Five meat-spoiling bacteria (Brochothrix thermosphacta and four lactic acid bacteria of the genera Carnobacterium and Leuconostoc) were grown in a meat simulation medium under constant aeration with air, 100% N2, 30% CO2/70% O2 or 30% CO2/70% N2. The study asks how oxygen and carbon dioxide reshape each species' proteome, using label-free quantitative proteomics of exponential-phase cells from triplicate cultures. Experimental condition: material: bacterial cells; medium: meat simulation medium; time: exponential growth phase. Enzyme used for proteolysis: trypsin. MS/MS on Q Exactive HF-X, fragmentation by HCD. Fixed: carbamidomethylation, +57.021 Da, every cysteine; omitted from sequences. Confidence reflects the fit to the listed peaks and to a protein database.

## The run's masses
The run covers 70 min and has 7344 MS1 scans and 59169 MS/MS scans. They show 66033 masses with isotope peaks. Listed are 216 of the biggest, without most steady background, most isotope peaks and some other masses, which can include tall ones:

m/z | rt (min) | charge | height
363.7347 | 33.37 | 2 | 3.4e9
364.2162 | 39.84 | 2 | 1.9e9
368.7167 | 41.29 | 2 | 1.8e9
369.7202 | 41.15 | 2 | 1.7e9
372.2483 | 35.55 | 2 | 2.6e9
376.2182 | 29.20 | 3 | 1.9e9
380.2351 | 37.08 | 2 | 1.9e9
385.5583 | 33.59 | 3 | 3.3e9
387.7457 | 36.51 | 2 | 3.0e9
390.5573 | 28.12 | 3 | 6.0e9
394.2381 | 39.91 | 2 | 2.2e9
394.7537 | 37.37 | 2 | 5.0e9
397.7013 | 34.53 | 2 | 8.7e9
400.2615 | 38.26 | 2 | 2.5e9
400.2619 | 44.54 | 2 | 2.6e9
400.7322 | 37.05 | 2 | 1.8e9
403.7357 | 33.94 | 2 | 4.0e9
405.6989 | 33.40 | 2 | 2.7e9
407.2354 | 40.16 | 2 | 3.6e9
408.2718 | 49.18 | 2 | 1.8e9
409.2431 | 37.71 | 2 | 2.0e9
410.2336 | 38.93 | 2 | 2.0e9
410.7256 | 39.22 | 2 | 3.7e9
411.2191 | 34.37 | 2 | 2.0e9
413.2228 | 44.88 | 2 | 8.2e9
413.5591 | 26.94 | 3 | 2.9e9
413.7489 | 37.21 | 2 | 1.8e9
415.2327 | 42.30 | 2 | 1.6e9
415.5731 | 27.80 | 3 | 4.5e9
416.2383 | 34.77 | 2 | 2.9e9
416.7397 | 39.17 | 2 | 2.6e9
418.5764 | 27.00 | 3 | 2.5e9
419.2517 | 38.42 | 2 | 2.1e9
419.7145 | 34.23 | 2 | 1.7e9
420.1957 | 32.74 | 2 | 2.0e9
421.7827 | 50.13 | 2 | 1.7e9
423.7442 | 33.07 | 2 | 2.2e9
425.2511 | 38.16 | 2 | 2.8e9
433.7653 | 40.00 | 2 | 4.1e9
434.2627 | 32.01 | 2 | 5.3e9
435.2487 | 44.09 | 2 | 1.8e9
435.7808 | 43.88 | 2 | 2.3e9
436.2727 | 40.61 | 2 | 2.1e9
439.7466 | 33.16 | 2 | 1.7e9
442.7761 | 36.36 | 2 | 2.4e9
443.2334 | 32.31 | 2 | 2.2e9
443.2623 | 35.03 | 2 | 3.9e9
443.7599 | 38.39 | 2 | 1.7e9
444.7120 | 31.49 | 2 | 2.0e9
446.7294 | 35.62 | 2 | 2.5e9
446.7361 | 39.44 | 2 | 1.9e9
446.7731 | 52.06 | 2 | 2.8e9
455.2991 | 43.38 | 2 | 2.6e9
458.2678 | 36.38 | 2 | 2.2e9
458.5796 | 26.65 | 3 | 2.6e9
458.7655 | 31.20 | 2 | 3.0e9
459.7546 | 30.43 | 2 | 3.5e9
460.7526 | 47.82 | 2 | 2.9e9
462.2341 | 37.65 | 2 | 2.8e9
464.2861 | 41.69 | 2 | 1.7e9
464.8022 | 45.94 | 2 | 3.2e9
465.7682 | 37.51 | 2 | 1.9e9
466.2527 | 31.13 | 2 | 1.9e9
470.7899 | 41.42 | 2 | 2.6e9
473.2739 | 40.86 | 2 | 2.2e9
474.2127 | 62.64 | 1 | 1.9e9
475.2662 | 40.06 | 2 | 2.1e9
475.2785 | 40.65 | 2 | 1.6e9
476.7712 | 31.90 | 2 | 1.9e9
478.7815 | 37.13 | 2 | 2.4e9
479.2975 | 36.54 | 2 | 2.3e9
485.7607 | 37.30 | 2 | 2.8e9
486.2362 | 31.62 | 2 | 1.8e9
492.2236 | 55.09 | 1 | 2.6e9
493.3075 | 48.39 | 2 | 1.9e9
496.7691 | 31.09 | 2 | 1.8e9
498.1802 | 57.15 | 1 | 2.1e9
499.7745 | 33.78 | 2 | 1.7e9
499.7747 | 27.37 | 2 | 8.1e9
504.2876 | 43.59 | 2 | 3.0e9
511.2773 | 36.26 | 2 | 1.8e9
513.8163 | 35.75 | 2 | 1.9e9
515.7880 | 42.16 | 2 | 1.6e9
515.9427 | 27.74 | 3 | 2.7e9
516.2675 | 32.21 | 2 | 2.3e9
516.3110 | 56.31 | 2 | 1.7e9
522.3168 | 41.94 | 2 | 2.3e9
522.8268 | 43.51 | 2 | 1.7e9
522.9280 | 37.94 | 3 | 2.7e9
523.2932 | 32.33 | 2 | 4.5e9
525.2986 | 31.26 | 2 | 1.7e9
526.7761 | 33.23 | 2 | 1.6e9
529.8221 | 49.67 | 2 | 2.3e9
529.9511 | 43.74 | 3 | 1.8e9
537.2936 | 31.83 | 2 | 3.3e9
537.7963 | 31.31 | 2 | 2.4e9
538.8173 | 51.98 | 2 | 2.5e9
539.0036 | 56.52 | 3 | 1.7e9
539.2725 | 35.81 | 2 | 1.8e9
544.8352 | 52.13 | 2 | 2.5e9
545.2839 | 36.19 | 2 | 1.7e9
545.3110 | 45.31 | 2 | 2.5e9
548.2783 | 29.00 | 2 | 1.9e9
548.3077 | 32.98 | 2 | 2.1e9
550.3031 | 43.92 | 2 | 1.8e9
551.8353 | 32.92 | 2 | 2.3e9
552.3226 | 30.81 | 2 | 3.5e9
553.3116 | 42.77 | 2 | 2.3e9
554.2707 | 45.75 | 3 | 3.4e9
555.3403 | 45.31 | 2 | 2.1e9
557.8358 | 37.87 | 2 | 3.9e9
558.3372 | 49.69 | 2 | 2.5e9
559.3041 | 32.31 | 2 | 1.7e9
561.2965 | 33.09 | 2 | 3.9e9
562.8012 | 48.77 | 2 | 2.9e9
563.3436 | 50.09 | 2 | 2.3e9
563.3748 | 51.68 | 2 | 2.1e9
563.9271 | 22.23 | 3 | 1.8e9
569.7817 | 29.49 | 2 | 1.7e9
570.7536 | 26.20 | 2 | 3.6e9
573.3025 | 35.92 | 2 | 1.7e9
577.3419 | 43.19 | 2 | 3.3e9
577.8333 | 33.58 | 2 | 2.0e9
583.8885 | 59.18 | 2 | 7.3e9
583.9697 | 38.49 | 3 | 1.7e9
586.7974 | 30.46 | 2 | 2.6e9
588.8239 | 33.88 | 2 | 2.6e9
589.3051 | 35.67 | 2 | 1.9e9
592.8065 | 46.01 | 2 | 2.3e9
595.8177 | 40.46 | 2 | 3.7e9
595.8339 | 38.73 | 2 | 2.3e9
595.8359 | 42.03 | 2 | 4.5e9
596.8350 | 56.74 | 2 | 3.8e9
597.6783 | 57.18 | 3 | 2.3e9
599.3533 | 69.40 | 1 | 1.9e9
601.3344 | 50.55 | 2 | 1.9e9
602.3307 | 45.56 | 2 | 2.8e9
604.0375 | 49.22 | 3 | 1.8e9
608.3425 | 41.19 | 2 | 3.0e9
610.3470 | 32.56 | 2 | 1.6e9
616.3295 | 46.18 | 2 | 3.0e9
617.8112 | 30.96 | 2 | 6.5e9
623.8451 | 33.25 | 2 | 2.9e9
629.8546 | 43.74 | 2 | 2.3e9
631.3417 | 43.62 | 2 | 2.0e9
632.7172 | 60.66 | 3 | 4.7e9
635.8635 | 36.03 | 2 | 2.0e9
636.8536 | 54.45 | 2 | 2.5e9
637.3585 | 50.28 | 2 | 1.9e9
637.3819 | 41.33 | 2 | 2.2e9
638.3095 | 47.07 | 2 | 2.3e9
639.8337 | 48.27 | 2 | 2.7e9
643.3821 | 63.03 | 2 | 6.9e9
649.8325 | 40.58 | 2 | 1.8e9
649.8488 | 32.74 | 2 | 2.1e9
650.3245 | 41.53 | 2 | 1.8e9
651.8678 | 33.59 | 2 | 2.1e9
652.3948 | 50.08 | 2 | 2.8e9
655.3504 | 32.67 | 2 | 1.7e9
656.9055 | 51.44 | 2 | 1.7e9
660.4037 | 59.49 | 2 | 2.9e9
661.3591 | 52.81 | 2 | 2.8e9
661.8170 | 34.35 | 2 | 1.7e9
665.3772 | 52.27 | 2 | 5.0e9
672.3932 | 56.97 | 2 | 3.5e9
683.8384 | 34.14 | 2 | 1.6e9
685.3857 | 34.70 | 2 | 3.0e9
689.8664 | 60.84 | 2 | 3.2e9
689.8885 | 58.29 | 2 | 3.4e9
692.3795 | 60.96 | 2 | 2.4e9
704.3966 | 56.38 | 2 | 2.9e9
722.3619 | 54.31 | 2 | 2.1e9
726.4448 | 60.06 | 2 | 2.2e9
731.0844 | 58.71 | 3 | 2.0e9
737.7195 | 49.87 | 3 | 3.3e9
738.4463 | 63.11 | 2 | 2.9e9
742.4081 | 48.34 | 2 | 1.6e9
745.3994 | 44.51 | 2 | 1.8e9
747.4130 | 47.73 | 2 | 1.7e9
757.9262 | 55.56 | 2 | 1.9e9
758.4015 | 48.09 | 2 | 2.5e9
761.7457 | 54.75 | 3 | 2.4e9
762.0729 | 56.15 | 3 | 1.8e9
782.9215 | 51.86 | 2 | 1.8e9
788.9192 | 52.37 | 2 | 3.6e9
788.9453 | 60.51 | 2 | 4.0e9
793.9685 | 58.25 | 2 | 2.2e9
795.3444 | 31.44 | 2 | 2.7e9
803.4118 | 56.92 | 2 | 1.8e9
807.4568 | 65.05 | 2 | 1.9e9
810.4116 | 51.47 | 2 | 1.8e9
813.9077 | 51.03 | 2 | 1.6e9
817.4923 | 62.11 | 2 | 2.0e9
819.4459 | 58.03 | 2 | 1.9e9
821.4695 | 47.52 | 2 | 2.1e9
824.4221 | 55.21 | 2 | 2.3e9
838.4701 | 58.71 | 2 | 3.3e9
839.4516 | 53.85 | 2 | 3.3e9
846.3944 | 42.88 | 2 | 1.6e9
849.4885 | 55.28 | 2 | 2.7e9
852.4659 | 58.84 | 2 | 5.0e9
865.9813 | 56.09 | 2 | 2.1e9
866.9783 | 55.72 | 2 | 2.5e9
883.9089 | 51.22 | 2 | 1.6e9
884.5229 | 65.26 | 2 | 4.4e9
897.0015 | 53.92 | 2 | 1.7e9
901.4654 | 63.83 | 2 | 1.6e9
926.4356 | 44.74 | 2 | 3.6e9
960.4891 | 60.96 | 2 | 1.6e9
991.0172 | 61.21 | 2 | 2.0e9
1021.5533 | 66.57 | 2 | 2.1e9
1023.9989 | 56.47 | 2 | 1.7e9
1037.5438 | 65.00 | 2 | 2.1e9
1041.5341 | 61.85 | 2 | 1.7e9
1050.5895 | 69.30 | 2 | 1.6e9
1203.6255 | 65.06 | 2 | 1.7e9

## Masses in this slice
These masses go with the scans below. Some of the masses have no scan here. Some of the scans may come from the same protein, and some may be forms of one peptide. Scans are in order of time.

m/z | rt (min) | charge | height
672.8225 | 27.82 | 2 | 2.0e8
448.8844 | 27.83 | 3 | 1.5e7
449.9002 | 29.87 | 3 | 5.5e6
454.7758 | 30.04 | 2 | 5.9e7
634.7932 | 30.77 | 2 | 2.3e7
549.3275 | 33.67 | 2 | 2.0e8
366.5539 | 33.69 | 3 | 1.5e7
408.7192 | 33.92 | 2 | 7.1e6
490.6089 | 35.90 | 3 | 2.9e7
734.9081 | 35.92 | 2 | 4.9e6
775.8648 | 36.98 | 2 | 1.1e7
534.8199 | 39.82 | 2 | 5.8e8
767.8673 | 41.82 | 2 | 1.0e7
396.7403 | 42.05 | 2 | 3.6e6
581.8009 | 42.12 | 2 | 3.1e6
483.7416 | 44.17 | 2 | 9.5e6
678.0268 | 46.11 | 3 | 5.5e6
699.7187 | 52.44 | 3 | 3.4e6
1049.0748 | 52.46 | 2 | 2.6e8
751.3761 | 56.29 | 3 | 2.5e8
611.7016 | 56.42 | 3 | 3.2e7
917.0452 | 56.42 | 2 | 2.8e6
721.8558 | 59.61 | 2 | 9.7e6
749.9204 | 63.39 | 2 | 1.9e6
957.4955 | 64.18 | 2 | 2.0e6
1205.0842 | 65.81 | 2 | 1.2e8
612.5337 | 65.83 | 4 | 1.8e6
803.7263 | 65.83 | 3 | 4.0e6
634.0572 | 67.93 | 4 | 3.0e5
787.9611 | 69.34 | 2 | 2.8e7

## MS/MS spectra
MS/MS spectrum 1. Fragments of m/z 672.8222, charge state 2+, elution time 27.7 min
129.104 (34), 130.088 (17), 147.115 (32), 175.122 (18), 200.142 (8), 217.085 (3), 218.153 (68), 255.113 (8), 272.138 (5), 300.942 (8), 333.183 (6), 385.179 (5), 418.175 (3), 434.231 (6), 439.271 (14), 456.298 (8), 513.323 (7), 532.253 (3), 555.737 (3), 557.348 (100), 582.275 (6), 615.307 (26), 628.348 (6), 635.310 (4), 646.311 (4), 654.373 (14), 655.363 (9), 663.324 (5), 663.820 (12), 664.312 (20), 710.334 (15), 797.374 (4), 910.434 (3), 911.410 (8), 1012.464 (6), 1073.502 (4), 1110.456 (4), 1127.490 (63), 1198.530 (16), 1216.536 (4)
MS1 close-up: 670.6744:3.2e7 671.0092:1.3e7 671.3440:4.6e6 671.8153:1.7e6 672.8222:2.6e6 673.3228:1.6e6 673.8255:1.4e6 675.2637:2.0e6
Fragment ions: 129.104 y1-H2O+, 130.088 y1-NH3+, 147.115 y1+, 200.142 y2-H2O+, 217.085 internal TD, 218.153 y2+, 255.113 b2-NH3+, 272.138 b2+, 333.183 y3+, 418.175 b3-NH3+, 434.231 y4+, 555.737 b9-NH3++, 582.275 b4+, 615.307 y10++, 635.310 y6+, 663.820 precursor-H2O++, 664.312 precursor-NH3++, 710.334 b5+, 797.374 b6+, 910.434 y8+, 911.410 b7+, 1012.464 b8+, 1073.502 y9+, 1110.456 b9-NH3+, 1127.490 b9+, 1198.530 b10+
Sequences that fit:
* DRYFQSNTDAK (very strong, 99%)

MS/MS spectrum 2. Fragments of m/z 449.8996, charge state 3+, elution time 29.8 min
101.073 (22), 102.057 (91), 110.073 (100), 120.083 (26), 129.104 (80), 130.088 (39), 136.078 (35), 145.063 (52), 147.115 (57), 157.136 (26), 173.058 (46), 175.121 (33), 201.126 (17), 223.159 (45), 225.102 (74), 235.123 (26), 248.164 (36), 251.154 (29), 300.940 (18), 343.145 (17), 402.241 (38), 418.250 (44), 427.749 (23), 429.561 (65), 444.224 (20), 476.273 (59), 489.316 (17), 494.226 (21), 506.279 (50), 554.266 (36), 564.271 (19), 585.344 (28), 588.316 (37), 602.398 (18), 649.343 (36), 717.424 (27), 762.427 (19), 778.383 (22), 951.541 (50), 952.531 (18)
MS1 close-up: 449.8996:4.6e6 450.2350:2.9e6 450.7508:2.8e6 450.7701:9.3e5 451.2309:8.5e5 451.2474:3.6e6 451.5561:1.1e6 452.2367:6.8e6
Fragment ions: 101.073 Q immonium, 102.057 E immonium, 110.073 H immonium, 129.104 y1-H2O+, 130.088 y1-NH3+, 145.063 a1+, 147.115 y1+, 173.058 b1+, 248.164 y2+, 427.749 y7++, 444.224 precursor-NH3+++, 476.273 y8++, 489.316 y4+, 494.226 b8++, 588.316 y10++, 602.398 y5+, 717.424 y6+, 951.541 y8+
Sequences that fit:
* [Carbamyl]-ESHPHDIQITK (strong, 85%)

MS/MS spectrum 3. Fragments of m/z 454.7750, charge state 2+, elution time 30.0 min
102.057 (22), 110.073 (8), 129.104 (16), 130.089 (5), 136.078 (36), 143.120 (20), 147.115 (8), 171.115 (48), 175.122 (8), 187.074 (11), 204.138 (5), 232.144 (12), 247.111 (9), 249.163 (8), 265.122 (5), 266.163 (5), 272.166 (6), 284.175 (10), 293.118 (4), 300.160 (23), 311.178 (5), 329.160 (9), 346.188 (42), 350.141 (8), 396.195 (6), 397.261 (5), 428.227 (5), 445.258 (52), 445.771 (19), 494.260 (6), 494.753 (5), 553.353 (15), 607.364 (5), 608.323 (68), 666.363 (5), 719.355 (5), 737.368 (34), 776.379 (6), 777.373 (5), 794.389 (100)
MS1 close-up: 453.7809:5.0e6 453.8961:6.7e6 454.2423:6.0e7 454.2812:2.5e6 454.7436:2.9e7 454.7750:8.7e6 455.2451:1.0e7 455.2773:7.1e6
Fragment ions: 110.073 H immonium, 130.089 y1-NH3+, 147.115 y1+, 266.163 y2-H2O+, 284.175 y2+, 396.195 b5-NH3+, 397.261 y3+, 445.771 precursor-H2O++, 553.353 y5+, 607.364 b7-H2O+
Sequences that fit:
* QGGLGVIHK (strong, 90%)

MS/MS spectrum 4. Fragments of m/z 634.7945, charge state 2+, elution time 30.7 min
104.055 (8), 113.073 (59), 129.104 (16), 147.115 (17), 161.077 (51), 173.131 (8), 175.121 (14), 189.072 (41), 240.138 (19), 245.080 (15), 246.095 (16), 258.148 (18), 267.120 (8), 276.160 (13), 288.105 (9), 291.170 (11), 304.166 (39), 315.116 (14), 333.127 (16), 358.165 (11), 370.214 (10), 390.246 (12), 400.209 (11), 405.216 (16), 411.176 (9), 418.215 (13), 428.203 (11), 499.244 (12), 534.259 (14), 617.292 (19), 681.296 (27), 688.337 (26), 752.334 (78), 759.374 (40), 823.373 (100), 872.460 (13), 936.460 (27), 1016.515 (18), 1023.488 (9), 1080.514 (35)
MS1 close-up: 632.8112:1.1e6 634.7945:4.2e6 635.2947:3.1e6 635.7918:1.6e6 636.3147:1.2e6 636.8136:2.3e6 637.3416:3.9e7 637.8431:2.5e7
Fragment ions: 104.055 M immonium, 129.104 y1-H2O+, 147.115 y1+, 161.077 a2+, 189.072 b2+, 240.138 internal GSL-H2O, 246.095 b3+, 258.148 internal GSL, 291.170 y3+, 315.116 b4-H2O+, 333.127 b4+, 405.216 y4+, 428.203 b5-H2O+, 499.244 b6-H2O+, 534.259 y5+, 681.296 y6+, 688.337 y7-CH4SO+, 752.334 y7+, 759.374 y8-CH4SO+, 823.373 y8+, 872.460 y9-CH4SO+, 936.460 y9+, 1016.515 y11-CH4SO+, 1023.488 y10+, 1080.514 y11+
Sequences that fit:
* GMGSLAAM[Oxidation]ENGSK (very strong, 99%)

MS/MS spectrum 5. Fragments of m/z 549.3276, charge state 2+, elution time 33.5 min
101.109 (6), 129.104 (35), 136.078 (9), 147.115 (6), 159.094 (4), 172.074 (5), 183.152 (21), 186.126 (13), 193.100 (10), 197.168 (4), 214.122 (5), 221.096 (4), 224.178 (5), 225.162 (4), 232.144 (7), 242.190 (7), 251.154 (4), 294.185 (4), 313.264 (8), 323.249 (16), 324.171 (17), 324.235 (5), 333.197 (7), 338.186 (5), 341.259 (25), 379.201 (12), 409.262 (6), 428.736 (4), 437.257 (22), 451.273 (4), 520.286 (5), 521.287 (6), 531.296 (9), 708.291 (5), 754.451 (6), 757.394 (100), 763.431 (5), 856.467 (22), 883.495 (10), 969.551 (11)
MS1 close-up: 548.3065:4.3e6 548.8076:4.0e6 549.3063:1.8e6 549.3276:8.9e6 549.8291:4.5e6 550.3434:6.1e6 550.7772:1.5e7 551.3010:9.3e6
Fragment ions: 101.109 a1+, 224.178 b2-H2O+, 225.162 b2-NH3+, 232.144 y2+, 242.190 b2+, 313.264 a3+, 323.249 b3-H2O+, 324.235 b3-NH3+, 341.259 b3+, 379.201 y7++, 428.736 y8++, 531.296 y5+, 757.394 y7+, 856.467 y8+, 969.551 y9+
Sequences that fit:
* KLVPEGIEGR (very strong, 99%)

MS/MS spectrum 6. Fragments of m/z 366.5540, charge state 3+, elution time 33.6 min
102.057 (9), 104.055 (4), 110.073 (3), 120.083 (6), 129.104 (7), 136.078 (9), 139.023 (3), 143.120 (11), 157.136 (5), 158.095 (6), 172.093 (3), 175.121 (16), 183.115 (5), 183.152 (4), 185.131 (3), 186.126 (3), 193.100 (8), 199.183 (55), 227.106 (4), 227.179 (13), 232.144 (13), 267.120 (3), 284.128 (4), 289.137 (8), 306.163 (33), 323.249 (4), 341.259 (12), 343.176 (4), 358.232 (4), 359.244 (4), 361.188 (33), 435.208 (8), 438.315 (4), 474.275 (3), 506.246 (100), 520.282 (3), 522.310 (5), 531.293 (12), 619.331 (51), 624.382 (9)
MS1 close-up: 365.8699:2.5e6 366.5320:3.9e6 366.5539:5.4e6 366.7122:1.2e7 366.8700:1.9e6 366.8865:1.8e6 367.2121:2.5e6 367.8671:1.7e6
The same neutral mass as scan 5, at another charge and at about the same time. Recurring here: that scan's b3+, y2+ and y5+.
Fragment ions: 102.057 E immonium, 158.095 y1-NH3+, 172.093 y3-H2O++, 175.121 y1+, 232.144 y2+, 284.128 internal PEG, 323.249 b3-H2O+, 341.259 b3+, 343.176 y3-H2O+, 361.188 y3+, 438.315 b4+, 474.275 y4+, 531.293 y5+, 624.382 b6+
Sequences that fit:
* KLVPEGIEGR (very strong, 99%)

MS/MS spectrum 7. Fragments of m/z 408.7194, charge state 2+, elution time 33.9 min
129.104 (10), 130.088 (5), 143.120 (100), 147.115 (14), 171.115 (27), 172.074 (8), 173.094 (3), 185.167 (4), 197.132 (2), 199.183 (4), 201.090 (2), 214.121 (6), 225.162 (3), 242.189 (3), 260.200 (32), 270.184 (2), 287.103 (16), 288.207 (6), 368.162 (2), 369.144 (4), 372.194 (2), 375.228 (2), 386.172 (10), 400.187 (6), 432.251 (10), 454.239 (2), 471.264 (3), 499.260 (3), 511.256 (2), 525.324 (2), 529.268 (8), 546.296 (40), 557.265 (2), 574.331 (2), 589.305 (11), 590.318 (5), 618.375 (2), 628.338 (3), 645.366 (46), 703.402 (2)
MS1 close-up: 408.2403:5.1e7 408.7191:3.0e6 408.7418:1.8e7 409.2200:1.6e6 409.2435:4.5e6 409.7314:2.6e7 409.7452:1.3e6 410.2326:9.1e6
Fragment ions: 214.121 b2+, 288.207 y2+, 400.187 b4+, 529.268 y4-NH3+, 546.296 y4+
Sequences that fit:
* NVGEEIR (moderate, 65%)

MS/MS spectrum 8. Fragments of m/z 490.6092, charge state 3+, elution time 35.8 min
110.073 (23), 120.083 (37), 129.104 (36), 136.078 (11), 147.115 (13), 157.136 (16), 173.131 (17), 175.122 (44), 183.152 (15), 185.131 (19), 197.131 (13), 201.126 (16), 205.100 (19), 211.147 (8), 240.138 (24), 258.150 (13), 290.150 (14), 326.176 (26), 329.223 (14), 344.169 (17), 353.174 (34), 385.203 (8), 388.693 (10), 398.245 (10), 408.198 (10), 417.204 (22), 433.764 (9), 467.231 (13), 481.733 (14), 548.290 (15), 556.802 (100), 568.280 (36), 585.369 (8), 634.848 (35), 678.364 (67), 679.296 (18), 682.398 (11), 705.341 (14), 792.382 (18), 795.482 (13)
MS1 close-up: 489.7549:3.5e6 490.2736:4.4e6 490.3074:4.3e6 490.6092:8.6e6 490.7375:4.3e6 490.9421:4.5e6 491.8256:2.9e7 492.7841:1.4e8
Fragment ions: 173.131 a2+, 175.122 y1+, 183.152 internal PI-CO, 197.131 internal VP, 201.126 b2+, 211.147 internal PI, 240.138 b3-H2O+, 258.150 b3+, 290.150 y2+, 548.290 y9-NH3++, 556.802 y9++, 634.848 y11++, 678.364 y12++
Sequences that fit:
* ISGVPIVNNREDR selected as M+1 (very strong, 99%)

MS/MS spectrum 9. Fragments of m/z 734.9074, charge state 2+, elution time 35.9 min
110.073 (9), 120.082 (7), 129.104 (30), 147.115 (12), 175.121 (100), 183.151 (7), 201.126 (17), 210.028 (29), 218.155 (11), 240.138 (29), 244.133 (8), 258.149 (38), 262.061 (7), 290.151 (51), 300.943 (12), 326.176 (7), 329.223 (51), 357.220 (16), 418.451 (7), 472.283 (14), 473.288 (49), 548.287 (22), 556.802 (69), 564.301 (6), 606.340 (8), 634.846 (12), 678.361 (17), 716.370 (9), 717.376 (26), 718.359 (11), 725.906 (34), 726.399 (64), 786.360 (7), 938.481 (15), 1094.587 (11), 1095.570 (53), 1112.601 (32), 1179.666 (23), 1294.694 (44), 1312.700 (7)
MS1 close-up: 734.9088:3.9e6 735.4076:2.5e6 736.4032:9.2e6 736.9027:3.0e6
Fragment ions: 175.121 y1+, 201.126 b2+, 240.138 b3-H2O+, 244.133 internal SGV, 258.149 b3+, 290.151 y2+, 329.223 a4+, 357.220 b4+, 548.287 y9-NH3++, 556.802 y9++, 606.340 y10++, 634.846 y11++, 678.361 y12++, 725.906 precursor-H2O++, 726.399 precursor-NH3++, 786.360 y6-NH3+, 1094.587 y9-H2O+, 1095.570 y9-NH3+, 1112.601 y9+, 1179.666 b11+, 1294.694 b12+
Sequences that fit:
* ISGVPIVNNREDR (strong, 95%)

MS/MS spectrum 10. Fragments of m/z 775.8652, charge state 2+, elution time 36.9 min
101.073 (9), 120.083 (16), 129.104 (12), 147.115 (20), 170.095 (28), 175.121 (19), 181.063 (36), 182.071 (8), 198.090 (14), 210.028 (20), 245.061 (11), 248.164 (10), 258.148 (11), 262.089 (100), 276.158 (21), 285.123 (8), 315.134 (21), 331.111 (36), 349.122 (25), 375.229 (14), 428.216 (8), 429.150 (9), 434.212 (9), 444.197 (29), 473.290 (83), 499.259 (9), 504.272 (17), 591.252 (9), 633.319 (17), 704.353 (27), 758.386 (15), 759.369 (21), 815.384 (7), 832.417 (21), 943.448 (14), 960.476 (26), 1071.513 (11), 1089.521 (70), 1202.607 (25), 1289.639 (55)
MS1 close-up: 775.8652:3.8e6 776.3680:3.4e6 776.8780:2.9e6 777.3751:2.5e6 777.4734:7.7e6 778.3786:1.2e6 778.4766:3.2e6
Fragment ions: 101.073 Q immonium, 129.104 y1-H2O+, 147.115 y1+, 198.090 b2-CH4SO+, 245.061 b2-NH3+, 258.148 y2-H2O+, 262.089 b2+, 276.158 y2+, 285.123 b3-CH4SO+, 331.111 b3-H2O+, 349.122 b3+, 375.229 y3+, 444.197 b4-H2O+, 499.259 internal IEQQ, 504.272 y4+, 591.252 b5+, 633.319 y5+, 704.353 y6+, 815.384 y7-NH3+, 832.417 y7+, 943.448 y8-NH3+, 960.476 y8+, 1071.513 y9-H2O+, 1089.521 y9+, 1202.607 y10+, 1289.639 y11+
Sequences that fit:
* NM[Oxidation]SIEQQAEEVEK (very strong, 99%)

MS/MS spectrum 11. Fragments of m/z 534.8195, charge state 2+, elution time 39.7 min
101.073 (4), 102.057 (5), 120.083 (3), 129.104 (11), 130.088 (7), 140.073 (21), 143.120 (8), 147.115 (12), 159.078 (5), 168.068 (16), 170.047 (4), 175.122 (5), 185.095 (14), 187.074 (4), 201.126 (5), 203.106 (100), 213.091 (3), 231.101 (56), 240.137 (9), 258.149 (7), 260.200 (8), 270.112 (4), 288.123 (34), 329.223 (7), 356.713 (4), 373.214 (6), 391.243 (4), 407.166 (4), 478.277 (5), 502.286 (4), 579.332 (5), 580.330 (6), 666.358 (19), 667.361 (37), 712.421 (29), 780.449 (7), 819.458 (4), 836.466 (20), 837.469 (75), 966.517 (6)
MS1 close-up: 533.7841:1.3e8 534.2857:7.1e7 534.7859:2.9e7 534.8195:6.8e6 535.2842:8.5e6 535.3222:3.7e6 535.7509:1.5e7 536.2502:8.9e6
Against scan 9, this peptide measures about 400.18 Da lighter. Shared peaks include scan 9's b2+, b3+ and y1+. Moved by the same mass, divided by the ion's charge: that scan's y9+ to 712.421 (y6+ here), y9++ to 356.713 (y6++ here), y12++ to 478.277 (y9++ here).
Fragment ions: 175.122 y1+, 201.126 b2+, 240.137 b3-H2O+, 258.149 b3+, 356.713 y6++, 478.277 y9++, 502.286 y4+, 712.421 y6+
Sequences that fit:
* ISGVPIVNNR (strong, 90%)
Looks chimeric with: TEGISTSMIK (2+, m/z 533.78): 147.115 y1+, 231.101 b2+, 260.200 y2+, 288.123 b3+, 391.243 y3+, 666.358 y6+, 836.466 y8+

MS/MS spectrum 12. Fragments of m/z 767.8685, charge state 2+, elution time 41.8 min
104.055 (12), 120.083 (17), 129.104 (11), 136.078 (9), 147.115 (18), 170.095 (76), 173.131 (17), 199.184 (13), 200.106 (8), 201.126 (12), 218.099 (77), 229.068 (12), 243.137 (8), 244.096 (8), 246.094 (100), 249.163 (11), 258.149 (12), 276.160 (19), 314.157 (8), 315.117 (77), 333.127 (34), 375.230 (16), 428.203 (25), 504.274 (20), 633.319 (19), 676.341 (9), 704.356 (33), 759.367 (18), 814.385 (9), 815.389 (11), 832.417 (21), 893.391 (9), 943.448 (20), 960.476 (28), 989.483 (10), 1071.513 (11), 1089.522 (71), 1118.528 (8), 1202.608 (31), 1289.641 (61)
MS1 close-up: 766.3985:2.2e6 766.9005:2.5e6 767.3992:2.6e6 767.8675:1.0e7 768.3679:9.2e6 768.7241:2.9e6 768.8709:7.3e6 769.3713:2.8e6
Against scan 10, the neutral mass is about 15.99 Da lighter. Recurring here: scan 10's y4+, y5+, y6+, y7+, y8+, y9+, y10+ and y11+. Moved by the same mass: that scan's b2+ to 246.094, b3+ to 333.127.
Fragment ions: 104.055 M immonium, 129.104 y1-H2O+, 147.115 y1+, 173.131 internal SI-CO, 200.106 internal QA, 201.126 internal SI, 218.099 a2+, 229.068 b2-NH3+, 243.137 internal IE, 246.094 b2+, 258.149 y2-H2O+, 276.160 y2+, 315.117 b3-H2O+, 333.127 b3+, 375.230 y3+, 428.203 b4-H2O+, 504.274 y4+, 633.319 y5+, 704.356 y6+, 815.389 y7-NH3+, 832.417 y7+, 943.448 y8-NH3+, 960.476 y8+, 1071.513 y9-H2O+, 1089.522 y9+, 1202.608 y10+, 1289.641 y11+
Sequences that fit:
* NMSIEQQAEEVEK (very strong, 99%)

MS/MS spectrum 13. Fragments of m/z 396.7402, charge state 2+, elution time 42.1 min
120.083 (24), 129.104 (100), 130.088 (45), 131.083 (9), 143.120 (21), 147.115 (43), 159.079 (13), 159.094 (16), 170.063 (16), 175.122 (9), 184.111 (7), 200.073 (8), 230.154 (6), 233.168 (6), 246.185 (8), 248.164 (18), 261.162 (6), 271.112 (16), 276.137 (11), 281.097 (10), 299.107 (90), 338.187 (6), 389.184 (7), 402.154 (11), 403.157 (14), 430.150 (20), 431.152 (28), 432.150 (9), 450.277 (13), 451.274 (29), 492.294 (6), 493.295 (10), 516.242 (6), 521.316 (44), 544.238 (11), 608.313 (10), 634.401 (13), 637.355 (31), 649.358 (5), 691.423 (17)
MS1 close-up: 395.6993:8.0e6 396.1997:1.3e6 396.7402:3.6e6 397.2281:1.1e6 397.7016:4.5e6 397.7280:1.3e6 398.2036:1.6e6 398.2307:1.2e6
Fragment ions: 120.083 F immonium, 129.104 y1-H2O+, 130.088 y1-NH3+, 131.083 a2+, 147.115 y1+, 159.079 b2+, 246.185 y2+, 261.162 y5++, 276.137 internal AGF, 450.277 y4+, 521.316 y5+, 634.401 y6+, 691.423 y7+
Sequences that fit:
* TGIAGFVK (very strong, 99%)

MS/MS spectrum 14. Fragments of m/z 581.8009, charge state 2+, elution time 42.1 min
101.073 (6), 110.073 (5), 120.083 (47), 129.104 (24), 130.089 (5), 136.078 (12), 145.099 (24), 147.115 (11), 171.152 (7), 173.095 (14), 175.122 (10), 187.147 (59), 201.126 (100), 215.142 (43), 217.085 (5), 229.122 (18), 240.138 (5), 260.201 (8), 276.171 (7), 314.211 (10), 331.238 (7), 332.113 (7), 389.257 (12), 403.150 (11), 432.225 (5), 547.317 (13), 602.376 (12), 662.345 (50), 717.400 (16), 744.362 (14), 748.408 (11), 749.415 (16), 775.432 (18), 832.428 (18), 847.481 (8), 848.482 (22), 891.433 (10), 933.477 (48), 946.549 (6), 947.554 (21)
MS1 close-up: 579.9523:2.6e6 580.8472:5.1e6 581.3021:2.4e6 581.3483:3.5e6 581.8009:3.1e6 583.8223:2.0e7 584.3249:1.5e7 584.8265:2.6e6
Fragment ions: 175.122 y1+, 201.126 a2+, 229.122 b2+, 276.171 y2+, 314.211 internal VLT, 332.113 internal TDD, 389.257 y3+, 602.376 y5+, 717.400 y6+, 832.428 y7+, 933.477 y8+
Sequences that fit:
* DITDDNVLTR selected as M+1 (very strong, 99%)

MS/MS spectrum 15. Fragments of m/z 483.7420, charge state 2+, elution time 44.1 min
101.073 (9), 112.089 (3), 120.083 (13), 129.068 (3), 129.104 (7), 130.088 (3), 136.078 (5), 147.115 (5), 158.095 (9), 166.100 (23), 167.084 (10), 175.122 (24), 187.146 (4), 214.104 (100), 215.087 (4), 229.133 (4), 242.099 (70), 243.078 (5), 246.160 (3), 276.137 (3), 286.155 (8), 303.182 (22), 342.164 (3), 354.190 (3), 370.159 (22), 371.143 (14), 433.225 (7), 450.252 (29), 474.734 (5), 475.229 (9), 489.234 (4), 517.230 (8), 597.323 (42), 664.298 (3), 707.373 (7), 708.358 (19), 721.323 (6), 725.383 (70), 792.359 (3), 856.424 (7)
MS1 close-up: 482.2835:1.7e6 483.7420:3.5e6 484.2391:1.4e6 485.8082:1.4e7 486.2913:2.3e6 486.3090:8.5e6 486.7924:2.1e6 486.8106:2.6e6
Fragment ions: 101.073 Q immonium, 112.089 R-NH3 immonium, 120.083 F immonium, 158.095 y1-NH3+, 175.122 y1+, 286.155 y2-NH3+, 303.182 y2+, 433.225 y3-NH3+, 450.252 y3+, 474.734 precursor-H2O++, 475.229 precursor-NH3++, 489.234 a5+, 517.230 b5+, 664.298 b6+, 792.359 b7+
Sequences that fit:
* VSNDTFQR (very weak, 30%)

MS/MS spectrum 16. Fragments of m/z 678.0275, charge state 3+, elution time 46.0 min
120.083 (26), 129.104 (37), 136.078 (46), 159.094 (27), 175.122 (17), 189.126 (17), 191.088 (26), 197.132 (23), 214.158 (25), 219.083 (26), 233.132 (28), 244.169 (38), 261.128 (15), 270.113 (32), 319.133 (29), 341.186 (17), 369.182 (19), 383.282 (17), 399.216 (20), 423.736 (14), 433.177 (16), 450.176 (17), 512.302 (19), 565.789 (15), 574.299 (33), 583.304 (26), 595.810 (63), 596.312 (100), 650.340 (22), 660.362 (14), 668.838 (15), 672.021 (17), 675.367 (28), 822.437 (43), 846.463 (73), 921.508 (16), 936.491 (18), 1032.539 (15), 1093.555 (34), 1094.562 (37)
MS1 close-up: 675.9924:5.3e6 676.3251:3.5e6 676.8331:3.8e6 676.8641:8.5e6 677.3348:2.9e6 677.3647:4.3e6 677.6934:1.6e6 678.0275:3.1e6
Fragment ions: 159.094 W immonium, 175.122 y1+, 214.158 a2+, 423.736 y7++, 650.340 y5+, 672.021 precursor-NH3+++, 846.463 y7+, 1032.539 y8+
Sequences that fit:
* QIEAQTAEKWPVTCLTR selected as M+1 (moderate, 80%)

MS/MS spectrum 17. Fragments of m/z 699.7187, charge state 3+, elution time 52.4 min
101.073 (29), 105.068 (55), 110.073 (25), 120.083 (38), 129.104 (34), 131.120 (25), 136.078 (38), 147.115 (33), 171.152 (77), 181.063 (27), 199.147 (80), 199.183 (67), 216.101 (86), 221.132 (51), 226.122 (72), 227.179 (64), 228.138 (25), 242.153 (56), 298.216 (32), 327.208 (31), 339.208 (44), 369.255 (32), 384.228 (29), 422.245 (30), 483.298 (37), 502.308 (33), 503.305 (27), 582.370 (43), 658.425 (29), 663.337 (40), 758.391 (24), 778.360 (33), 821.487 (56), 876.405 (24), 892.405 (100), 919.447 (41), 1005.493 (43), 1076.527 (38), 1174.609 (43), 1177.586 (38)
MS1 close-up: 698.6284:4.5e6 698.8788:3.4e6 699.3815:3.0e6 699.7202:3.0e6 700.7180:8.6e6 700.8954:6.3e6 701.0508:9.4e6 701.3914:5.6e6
Fragment ions: 101.073 Q immonium, 171.152 a2+, 199.147 b2+, 228.138 internal VAG, 327.208 b4+, 339.208 internal PQI, 483.298 b6+, 503.305 y5+, 582.370 b7+, 663.337 y6+, 758.391 y14++, 778.360 y7+, 892.405 y8+, 1005.493 y9+, 1076.527 y10+, 1177.586 y11+
Sequences that fit:
* VVAGVGVPQITAINDCASVAR (very strong, 99%)

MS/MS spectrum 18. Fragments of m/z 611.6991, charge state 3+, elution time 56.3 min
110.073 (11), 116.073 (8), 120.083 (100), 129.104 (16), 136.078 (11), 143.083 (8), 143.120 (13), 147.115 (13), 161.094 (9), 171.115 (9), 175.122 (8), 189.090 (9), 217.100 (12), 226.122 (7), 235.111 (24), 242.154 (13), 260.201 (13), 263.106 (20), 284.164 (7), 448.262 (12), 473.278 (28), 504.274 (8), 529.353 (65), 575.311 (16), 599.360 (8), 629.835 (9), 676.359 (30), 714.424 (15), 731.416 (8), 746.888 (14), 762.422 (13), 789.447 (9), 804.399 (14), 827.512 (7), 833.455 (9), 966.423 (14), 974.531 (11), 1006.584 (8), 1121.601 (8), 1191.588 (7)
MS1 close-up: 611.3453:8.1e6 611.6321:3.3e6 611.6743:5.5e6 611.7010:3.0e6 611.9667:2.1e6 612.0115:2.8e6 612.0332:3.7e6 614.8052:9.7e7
Fragment ions: 110.073 H immonium, 129.104 y1-H2O+, 147.115 y1+, 161.094 a2+, 189.090 b2+, 284.164 b3-H2O+, 473.278 y5+, 714.424 y7+, 827.512 y8+, 1006.584 b9+
Sequences that fit:
* STLLQHLNVILQPTAGK (strong, 90%)

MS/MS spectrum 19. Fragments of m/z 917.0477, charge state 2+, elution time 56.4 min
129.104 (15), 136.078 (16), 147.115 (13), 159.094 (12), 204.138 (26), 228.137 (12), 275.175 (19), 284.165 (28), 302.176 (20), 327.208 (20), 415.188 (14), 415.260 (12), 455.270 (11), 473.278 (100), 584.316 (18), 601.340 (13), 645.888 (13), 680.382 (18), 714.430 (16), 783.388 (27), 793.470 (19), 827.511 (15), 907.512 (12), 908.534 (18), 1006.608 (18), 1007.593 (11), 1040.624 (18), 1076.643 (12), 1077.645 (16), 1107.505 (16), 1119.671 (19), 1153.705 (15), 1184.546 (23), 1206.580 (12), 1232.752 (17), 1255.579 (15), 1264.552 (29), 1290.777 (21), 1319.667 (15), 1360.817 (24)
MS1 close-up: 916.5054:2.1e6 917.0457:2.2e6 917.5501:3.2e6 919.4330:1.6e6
Same neutral mass as scan 18, at another charge and at about the same time. The peaks in common include that scan's y1+, y5+, y7+ and y8+.
Fragment ions: 129.104 y1-H2O+, 147.115 y1+, 204.138 y2+, 228.137 internal LN, 275.175 y3+, 284.165 b3-H2O+, 302.176 b3+, 327.208 internal LNV, 415.260 b4+, 455.270 y5-H2O+, 473.278 y5+, 584.316 y6-NH3+, 601.340 y6+, 645.888 y12++, 680.382 b6+, 714.430 y7+, 793.470 b7+, 827.511 y8+, 907.512 b8+, 908.534 precursor-NH3++, 1040.624 y10+, 1119.671 b10+, 1153.705 y11+, 1232.752 b11+, 1290.777 y12+, 1360.817 b12+
Sequences that fit:
* STLLQHLNVILQPTAGK (very strong, 99%)

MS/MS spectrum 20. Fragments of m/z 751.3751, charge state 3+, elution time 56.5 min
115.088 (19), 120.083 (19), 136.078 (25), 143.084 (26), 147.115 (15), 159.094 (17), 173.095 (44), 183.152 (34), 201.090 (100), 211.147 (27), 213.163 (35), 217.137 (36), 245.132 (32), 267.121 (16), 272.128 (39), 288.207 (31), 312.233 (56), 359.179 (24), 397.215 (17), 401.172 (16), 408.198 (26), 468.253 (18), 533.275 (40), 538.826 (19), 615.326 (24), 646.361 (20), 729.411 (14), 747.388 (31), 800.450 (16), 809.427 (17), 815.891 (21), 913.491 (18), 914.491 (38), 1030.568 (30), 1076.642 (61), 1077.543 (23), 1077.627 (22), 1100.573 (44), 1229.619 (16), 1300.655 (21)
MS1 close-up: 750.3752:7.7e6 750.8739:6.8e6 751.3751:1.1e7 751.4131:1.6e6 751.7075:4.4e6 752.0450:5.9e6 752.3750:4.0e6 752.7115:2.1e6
Fragment ions: 120.083 F immonium, 136.078 Y immonium, 147.115 y1+, 217.137 a2+, 245.132 b2+, 408.198 b3+, 815.891 y14++
Sequences that fit:
* PFYLTPDNQVFDAEHLMSK (weak, 55%)

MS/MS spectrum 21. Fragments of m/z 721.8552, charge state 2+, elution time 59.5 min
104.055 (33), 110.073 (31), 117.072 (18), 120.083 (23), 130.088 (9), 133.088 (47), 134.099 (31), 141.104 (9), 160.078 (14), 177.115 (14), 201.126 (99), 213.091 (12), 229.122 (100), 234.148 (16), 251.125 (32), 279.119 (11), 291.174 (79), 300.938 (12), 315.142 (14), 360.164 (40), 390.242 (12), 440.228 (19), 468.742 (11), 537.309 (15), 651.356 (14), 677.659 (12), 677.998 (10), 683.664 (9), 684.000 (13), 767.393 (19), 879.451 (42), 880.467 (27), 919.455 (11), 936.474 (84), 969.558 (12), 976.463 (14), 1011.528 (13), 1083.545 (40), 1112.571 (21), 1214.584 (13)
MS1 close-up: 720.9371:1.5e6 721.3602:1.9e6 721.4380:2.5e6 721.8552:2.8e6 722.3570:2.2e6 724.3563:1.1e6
Fragment ions: 104.055 M immonium, 120.083 F immonium, 130.088 y1-NH3+, 201.126 a2+, 229.122 b2+, 234.148 y2+, 251.125 internal MF-CO, 279.119 internal MF, 360.164 b3+, 390.242 y4+, 440.228 y8++, 468.742 y9++, 537.309 y5+, 651.356 y6+, 879.451 y8+, 919.455 y9-NH3+, 936.474 y9+, 1083.545 y10+, 1214.584 y11+
Sequences that fit:
* DIMFGPMNFGVSK (very strong, 99%)

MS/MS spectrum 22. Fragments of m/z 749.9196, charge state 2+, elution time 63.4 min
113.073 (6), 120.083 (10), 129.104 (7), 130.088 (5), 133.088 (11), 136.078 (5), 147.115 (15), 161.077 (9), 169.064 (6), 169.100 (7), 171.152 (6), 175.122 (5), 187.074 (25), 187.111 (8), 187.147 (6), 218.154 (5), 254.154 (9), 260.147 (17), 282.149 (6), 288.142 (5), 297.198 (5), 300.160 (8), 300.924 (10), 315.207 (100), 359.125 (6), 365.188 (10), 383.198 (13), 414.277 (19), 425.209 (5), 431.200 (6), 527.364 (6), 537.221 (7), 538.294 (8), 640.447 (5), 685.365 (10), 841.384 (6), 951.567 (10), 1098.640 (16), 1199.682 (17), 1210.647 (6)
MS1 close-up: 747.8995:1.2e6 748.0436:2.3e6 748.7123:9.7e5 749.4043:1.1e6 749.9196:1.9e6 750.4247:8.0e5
Fragment ions: 120.083 F immonium, 129.104 y1-H2O+, 130.088 y1-NH3+, 147.115 y1+, 169.064 b2-H2O+, 169.100 internal PA, 187.074 b2+, 218.154 y2+, 282.149 b3-H2O+, 297.198 y3-H2O+, 300.160 b3+, 315.207 y3+, 383.198 b4-H2O+, 414.277 y4+, 425.209 internal D[Dehydrated]DVL, 527.364 y5+, 640.447 y6+, 841.384 b8-H2O+, 951.567 y9+, 1098.640 y10+, 1199.682 y11+
Sequences that fit:
* EGLTFD[Dehydrated]DVLLVPAK (weak, 45%)
* EGLTFDD[Dehydrated]VLLVPAK (weak, 45%)
Localization is not certain.

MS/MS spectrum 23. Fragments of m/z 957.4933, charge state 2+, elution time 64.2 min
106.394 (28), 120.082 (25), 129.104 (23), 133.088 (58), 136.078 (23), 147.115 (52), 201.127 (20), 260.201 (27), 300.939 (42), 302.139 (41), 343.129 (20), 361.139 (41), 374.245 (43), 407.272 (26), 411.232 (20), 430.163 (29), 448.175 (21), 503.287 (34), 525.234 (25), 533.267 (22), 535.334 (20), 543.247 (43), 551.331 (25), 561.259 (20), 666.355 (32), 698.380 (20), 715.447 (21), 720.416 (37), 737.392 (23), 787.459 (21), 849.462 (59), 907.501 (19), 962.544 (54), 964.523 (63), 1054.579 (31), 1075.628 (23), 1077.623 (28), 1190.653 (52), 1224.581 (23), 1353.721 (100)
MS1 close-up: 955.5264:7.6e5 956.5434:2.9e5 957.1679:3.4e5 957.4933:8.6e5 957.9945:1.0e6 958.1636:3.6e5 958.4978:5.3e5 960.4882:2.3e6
Fragment ions: 120.082 F immonium, 129.104 y1-H2O+, 136.078 Y immonium, 147.115 y1+, 201.127 internal SI, 260.201 y2+, 343.129 b4-H2O+, 361.139 b4+, 407.272 y3+, 430.163 b5-H2O+, 448.175 b5+, 533.267 a6+, 535.334 y4+, 543.247 b6-H2O+, 561.259 b6+, 720.416 y6+, 849.462 y7+, 962.544 y8+, 1075.628 y9+, 1190.653 y10+, 1353.721 y11+
Sequences that fit:
* TGSDSIYDLIENAQFIK (very strong, 99%)

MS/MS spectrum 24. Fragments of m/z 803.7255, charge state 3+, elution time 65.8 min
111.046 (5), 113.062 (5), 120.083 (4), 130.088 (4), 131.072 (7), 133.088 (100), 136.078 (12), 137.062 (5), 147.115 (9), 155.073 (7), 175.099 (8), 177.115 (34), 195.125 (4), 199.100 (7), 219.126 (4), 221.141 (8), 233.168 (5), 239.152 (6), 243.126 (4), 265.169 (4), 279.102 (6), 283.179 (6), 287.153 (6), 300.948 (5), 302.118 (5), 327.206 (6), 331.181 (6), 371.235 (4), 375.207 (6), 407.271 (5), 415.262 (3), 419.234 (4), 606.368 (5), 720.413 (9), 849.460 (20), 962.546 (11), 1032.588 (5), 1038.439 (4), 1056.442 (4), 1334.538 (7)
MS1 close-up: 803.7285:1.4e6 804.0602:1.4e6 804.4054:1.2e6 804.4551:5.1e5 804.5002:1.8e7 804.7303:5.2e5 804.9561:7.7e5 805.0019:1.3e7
Against scan 23, the neutral mass is about 495.18 Da heavier. Recurring here: scan 23's y1+, y3+, y6+, y7+ and y8+. Moved by the same mass: that scan's b6+ to 1056.442 (b11+ here).
Fragment ions: 120.083 F immonium, 130.088 y1-NH3+, 136.078 Y immonium, 147.115 y1+, 407.271 y3+, 606.368 y5+, 720.413 y6+, 849.460 y7+, 962.546 y8+, 1038.439 b11-H2O+, 1056.442 b11+, 1334.538 b13+
Sequences that fit:
* SGMGYTGSDSIYDLIENAQFIK (strong, 90%)

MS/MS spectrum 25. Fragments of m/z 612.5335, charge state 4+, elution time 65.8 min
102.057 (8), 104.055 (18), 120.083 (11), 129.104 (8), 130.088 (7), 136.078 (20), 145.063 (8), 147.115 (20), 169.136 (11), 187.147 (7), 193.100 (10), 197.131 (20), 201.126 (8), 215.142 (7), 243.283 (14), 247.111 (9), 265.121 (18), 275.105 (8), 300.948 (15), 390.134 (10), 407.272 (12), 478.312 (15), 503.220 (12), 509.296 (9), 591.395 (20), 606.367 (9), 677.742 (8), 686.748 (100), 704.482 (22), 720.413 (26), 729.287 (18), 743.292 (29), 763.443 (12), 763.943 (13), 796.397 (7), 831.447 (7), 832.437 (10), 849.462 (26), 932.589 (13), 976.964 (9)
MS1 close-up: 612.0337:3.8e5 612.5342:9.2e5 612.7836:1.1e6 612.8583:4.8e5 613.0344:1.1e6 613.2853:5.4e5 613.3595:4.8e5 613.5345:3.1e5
Fragment ions: 102.057 E immonium, 104.055 M immonium, 120.083 F immonium, 129.104 y1-H2O+, 130.088 y1-NH3+, 136.078 Y immonium, 145.063 b2+, 147.115 y1+, 407.272 y3+, 606.367 y5+, 720.413 y6+, 831.447 y7-H2O+, 832.437 y7-NH3+, 849.462 y7+
Sequences that fit:
* SGMGYTGSDSIYDLIENAQFIK plus a calcium ion in place of two protons (+37.947 Da), site not determined (weak, 40%)

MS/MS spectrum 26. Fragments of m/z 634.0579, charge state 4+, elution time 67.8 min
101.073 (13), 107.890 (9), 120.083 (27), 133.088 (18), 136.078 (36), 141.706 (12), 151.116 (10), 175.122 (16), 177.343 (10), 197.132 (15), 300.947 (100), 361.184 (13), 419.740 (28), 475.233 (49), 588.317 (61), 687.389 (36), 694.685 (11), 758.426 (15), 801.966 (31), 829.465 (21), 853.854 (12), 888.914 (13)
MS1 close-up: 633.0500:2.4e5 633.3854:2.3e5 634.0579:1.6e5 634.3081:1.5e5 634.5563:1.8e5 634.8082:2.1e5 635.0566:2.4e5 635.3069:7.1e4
Fragment ions: none
Sequences that fit: none found

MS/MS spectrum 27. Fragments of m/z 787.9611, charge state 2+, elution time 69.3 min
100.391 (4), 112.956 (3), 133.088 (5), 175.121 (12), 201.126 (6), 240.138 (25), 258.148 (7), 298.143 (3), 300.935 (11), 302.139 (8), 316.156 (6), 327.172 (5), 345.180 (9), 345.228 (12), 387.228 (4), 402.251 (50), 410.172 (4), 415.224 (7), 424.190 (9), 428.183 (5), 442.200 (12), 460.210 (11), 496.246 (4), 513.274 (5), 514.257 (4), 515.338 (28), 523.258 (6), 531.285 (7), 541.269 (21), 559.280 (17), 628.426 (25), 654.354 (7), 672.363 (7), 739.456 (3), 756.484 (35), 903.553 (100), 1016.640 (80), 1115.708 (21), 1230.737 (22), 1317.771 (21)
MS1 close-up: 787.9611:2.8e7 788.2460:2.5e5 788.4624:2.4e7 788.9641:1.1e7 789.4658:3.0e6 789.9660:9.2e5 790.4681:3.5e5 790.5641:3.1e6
Fragment ions: 175.121 y1+, 201.126 internal SL, 240.138 b3-H2O+, 258.148 b3+, 298.143 internal LSD-H2O, 302.139 internal SDV, 316.156 internal LSD, 327.172 b4-H2O+, 345.180 b4+, 345.228 y3+, 402.251 y4+, 415.224 internal LSDV, 442.200 b5-H2O+, 460.210 b5+, 515.338 y5+, 531.285 a6+, 541.269 b6-H2O+, 559.280 b6+, 628.426 y6+, 654.354 b7-H2O+, 672.363 b7+, 739.456 y7-NH3+, 756.484 y7+, 903.553 y8+, 1016.640 y9+, 1115.708 y10+, 1230.737 y11+, 1317.771 y12+
Sequences that fit:
* GSLSDVIFQLIGGLR (very strong, 99%)

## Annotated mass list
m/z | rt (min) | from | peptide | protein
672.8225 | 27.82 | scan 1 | DRYFQSNTDAK | guaB
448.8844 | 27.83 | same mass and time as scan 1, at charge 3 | DRYFQSNTDAK | guaB
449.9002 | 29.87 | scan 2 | [Carbamyl]-ESHPHDIQITK | guaB
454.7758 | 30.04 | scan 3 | QGGLGVIHK | guaB
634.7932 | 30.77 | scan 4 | GMGSLAAM[Oxidation]ENGSK | guaB
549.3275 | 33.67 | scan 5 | KLVPEGIEGR | guaB
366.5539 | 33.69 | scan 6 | KLVPEGIEGR | guaB
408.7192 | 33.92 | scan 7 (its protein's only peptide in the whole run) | NVGEEIR (uncertain) | Isopeptide-forming domain-containing fimbrial protein (A0AAW8RHR4), if the peptide is right (rests on one peptide)
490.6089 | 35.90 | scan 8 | ISGVPIVNNREDR selected as M+1 | guaB
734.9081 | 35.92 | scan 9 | ISGVPIVNNREDR | guaB
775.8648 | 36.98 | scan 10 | NM[Oxidation]SIEQQAEEVEK | guaB
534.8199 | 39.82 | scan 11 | ISGVPIVNNR | guaB
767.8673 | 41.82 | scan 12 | NMSIEQQAEEVEK | guaB
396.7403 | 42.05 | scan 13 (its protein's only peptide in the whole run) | TGIAGFVK | ilvN (rests on one peptide)
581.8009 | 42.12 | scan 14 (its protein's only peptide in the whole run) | DITDDNVLTR selected as M+1 | ilvN (rests on one peptide)
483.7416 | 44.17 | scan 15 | VSNDTFQR (only a guess) | guaB, if the peptide is right
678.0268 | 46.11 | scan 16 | QIEAQTAEKWPVTCLTR selected as M+1 (uncertain) | ecfAB, if the peptide is right
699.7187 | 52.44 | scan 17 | VVAGVGVPQITAINDCASVAR | guaB
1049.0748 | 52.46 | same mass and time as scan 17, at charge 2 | VVAGVGVPQITAINDCASVAR | guaB
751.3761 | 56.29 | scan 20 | PFYLTPDNQVFDAEHLMSK (uncertain) | guaB, if the peptide is right
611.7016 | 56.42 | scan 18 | STLLQHLNVILQPTAGK | ecfAB
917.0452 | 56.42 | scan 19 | STLLQHLNVILQPTAGK | ecfAB
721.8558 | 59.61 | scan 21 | DIMFGPMNFGVSK | ecfAB
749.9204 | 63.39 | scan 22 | EGLTFD[Dehydrated]DVLLVPAK (site uncertain) | guaB
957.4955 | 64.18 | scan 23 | TGSDSIYDLIENAQFIK | guaB
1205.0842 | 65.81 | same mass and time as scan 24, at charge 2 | SGMGYTGSDSIYDLIENAQFIK | guaB
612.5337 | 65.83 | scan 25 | SGMGYTGSDSIYDLIENAQFIK + a calcium ion in place of two protons (+37.947 Da) (site open) (only a guess) | guaB, if the peptide is right
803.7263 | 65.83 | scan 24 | SGMGYTGSDSIYDLIENAQFIK | guaB
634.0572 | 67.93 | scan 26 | unknown | -
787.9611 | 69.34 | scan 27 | GSLSDVIFQLIGGLR | guaB

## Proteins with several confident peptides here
- Scans 1, 2, 3, 4, 5, 6, 8, 9, 10, 11, 12, 17, 22, 23, 24 and 27: 13 peptides of Inosine-5'-monophosphate dehydrogenase (guaB, A0A1D2KFH5). These scans cover residues 9-22, 66-87, 120-132, 312-332, 390-423, 428-464 and 472-482 of its 491 residues. Scans 15, 20 and 25 may belong here too.
- Scans 13 and 14: 2 peptides of Acetolactate synthase small subunit (ilvN, A0A1D2L387). These scans cover residues 76-85 and 147-154 of its 156 residues.
- Scans 18, 19 and 21: 2 peptides of Energy-coupling factor transporter ATP-binding protein EcfA2 (ecfAB, A0A1D2KUS5). These scans cover residues 47-63 and 106-118 of its 290 residues. Scan 16 may belong here too.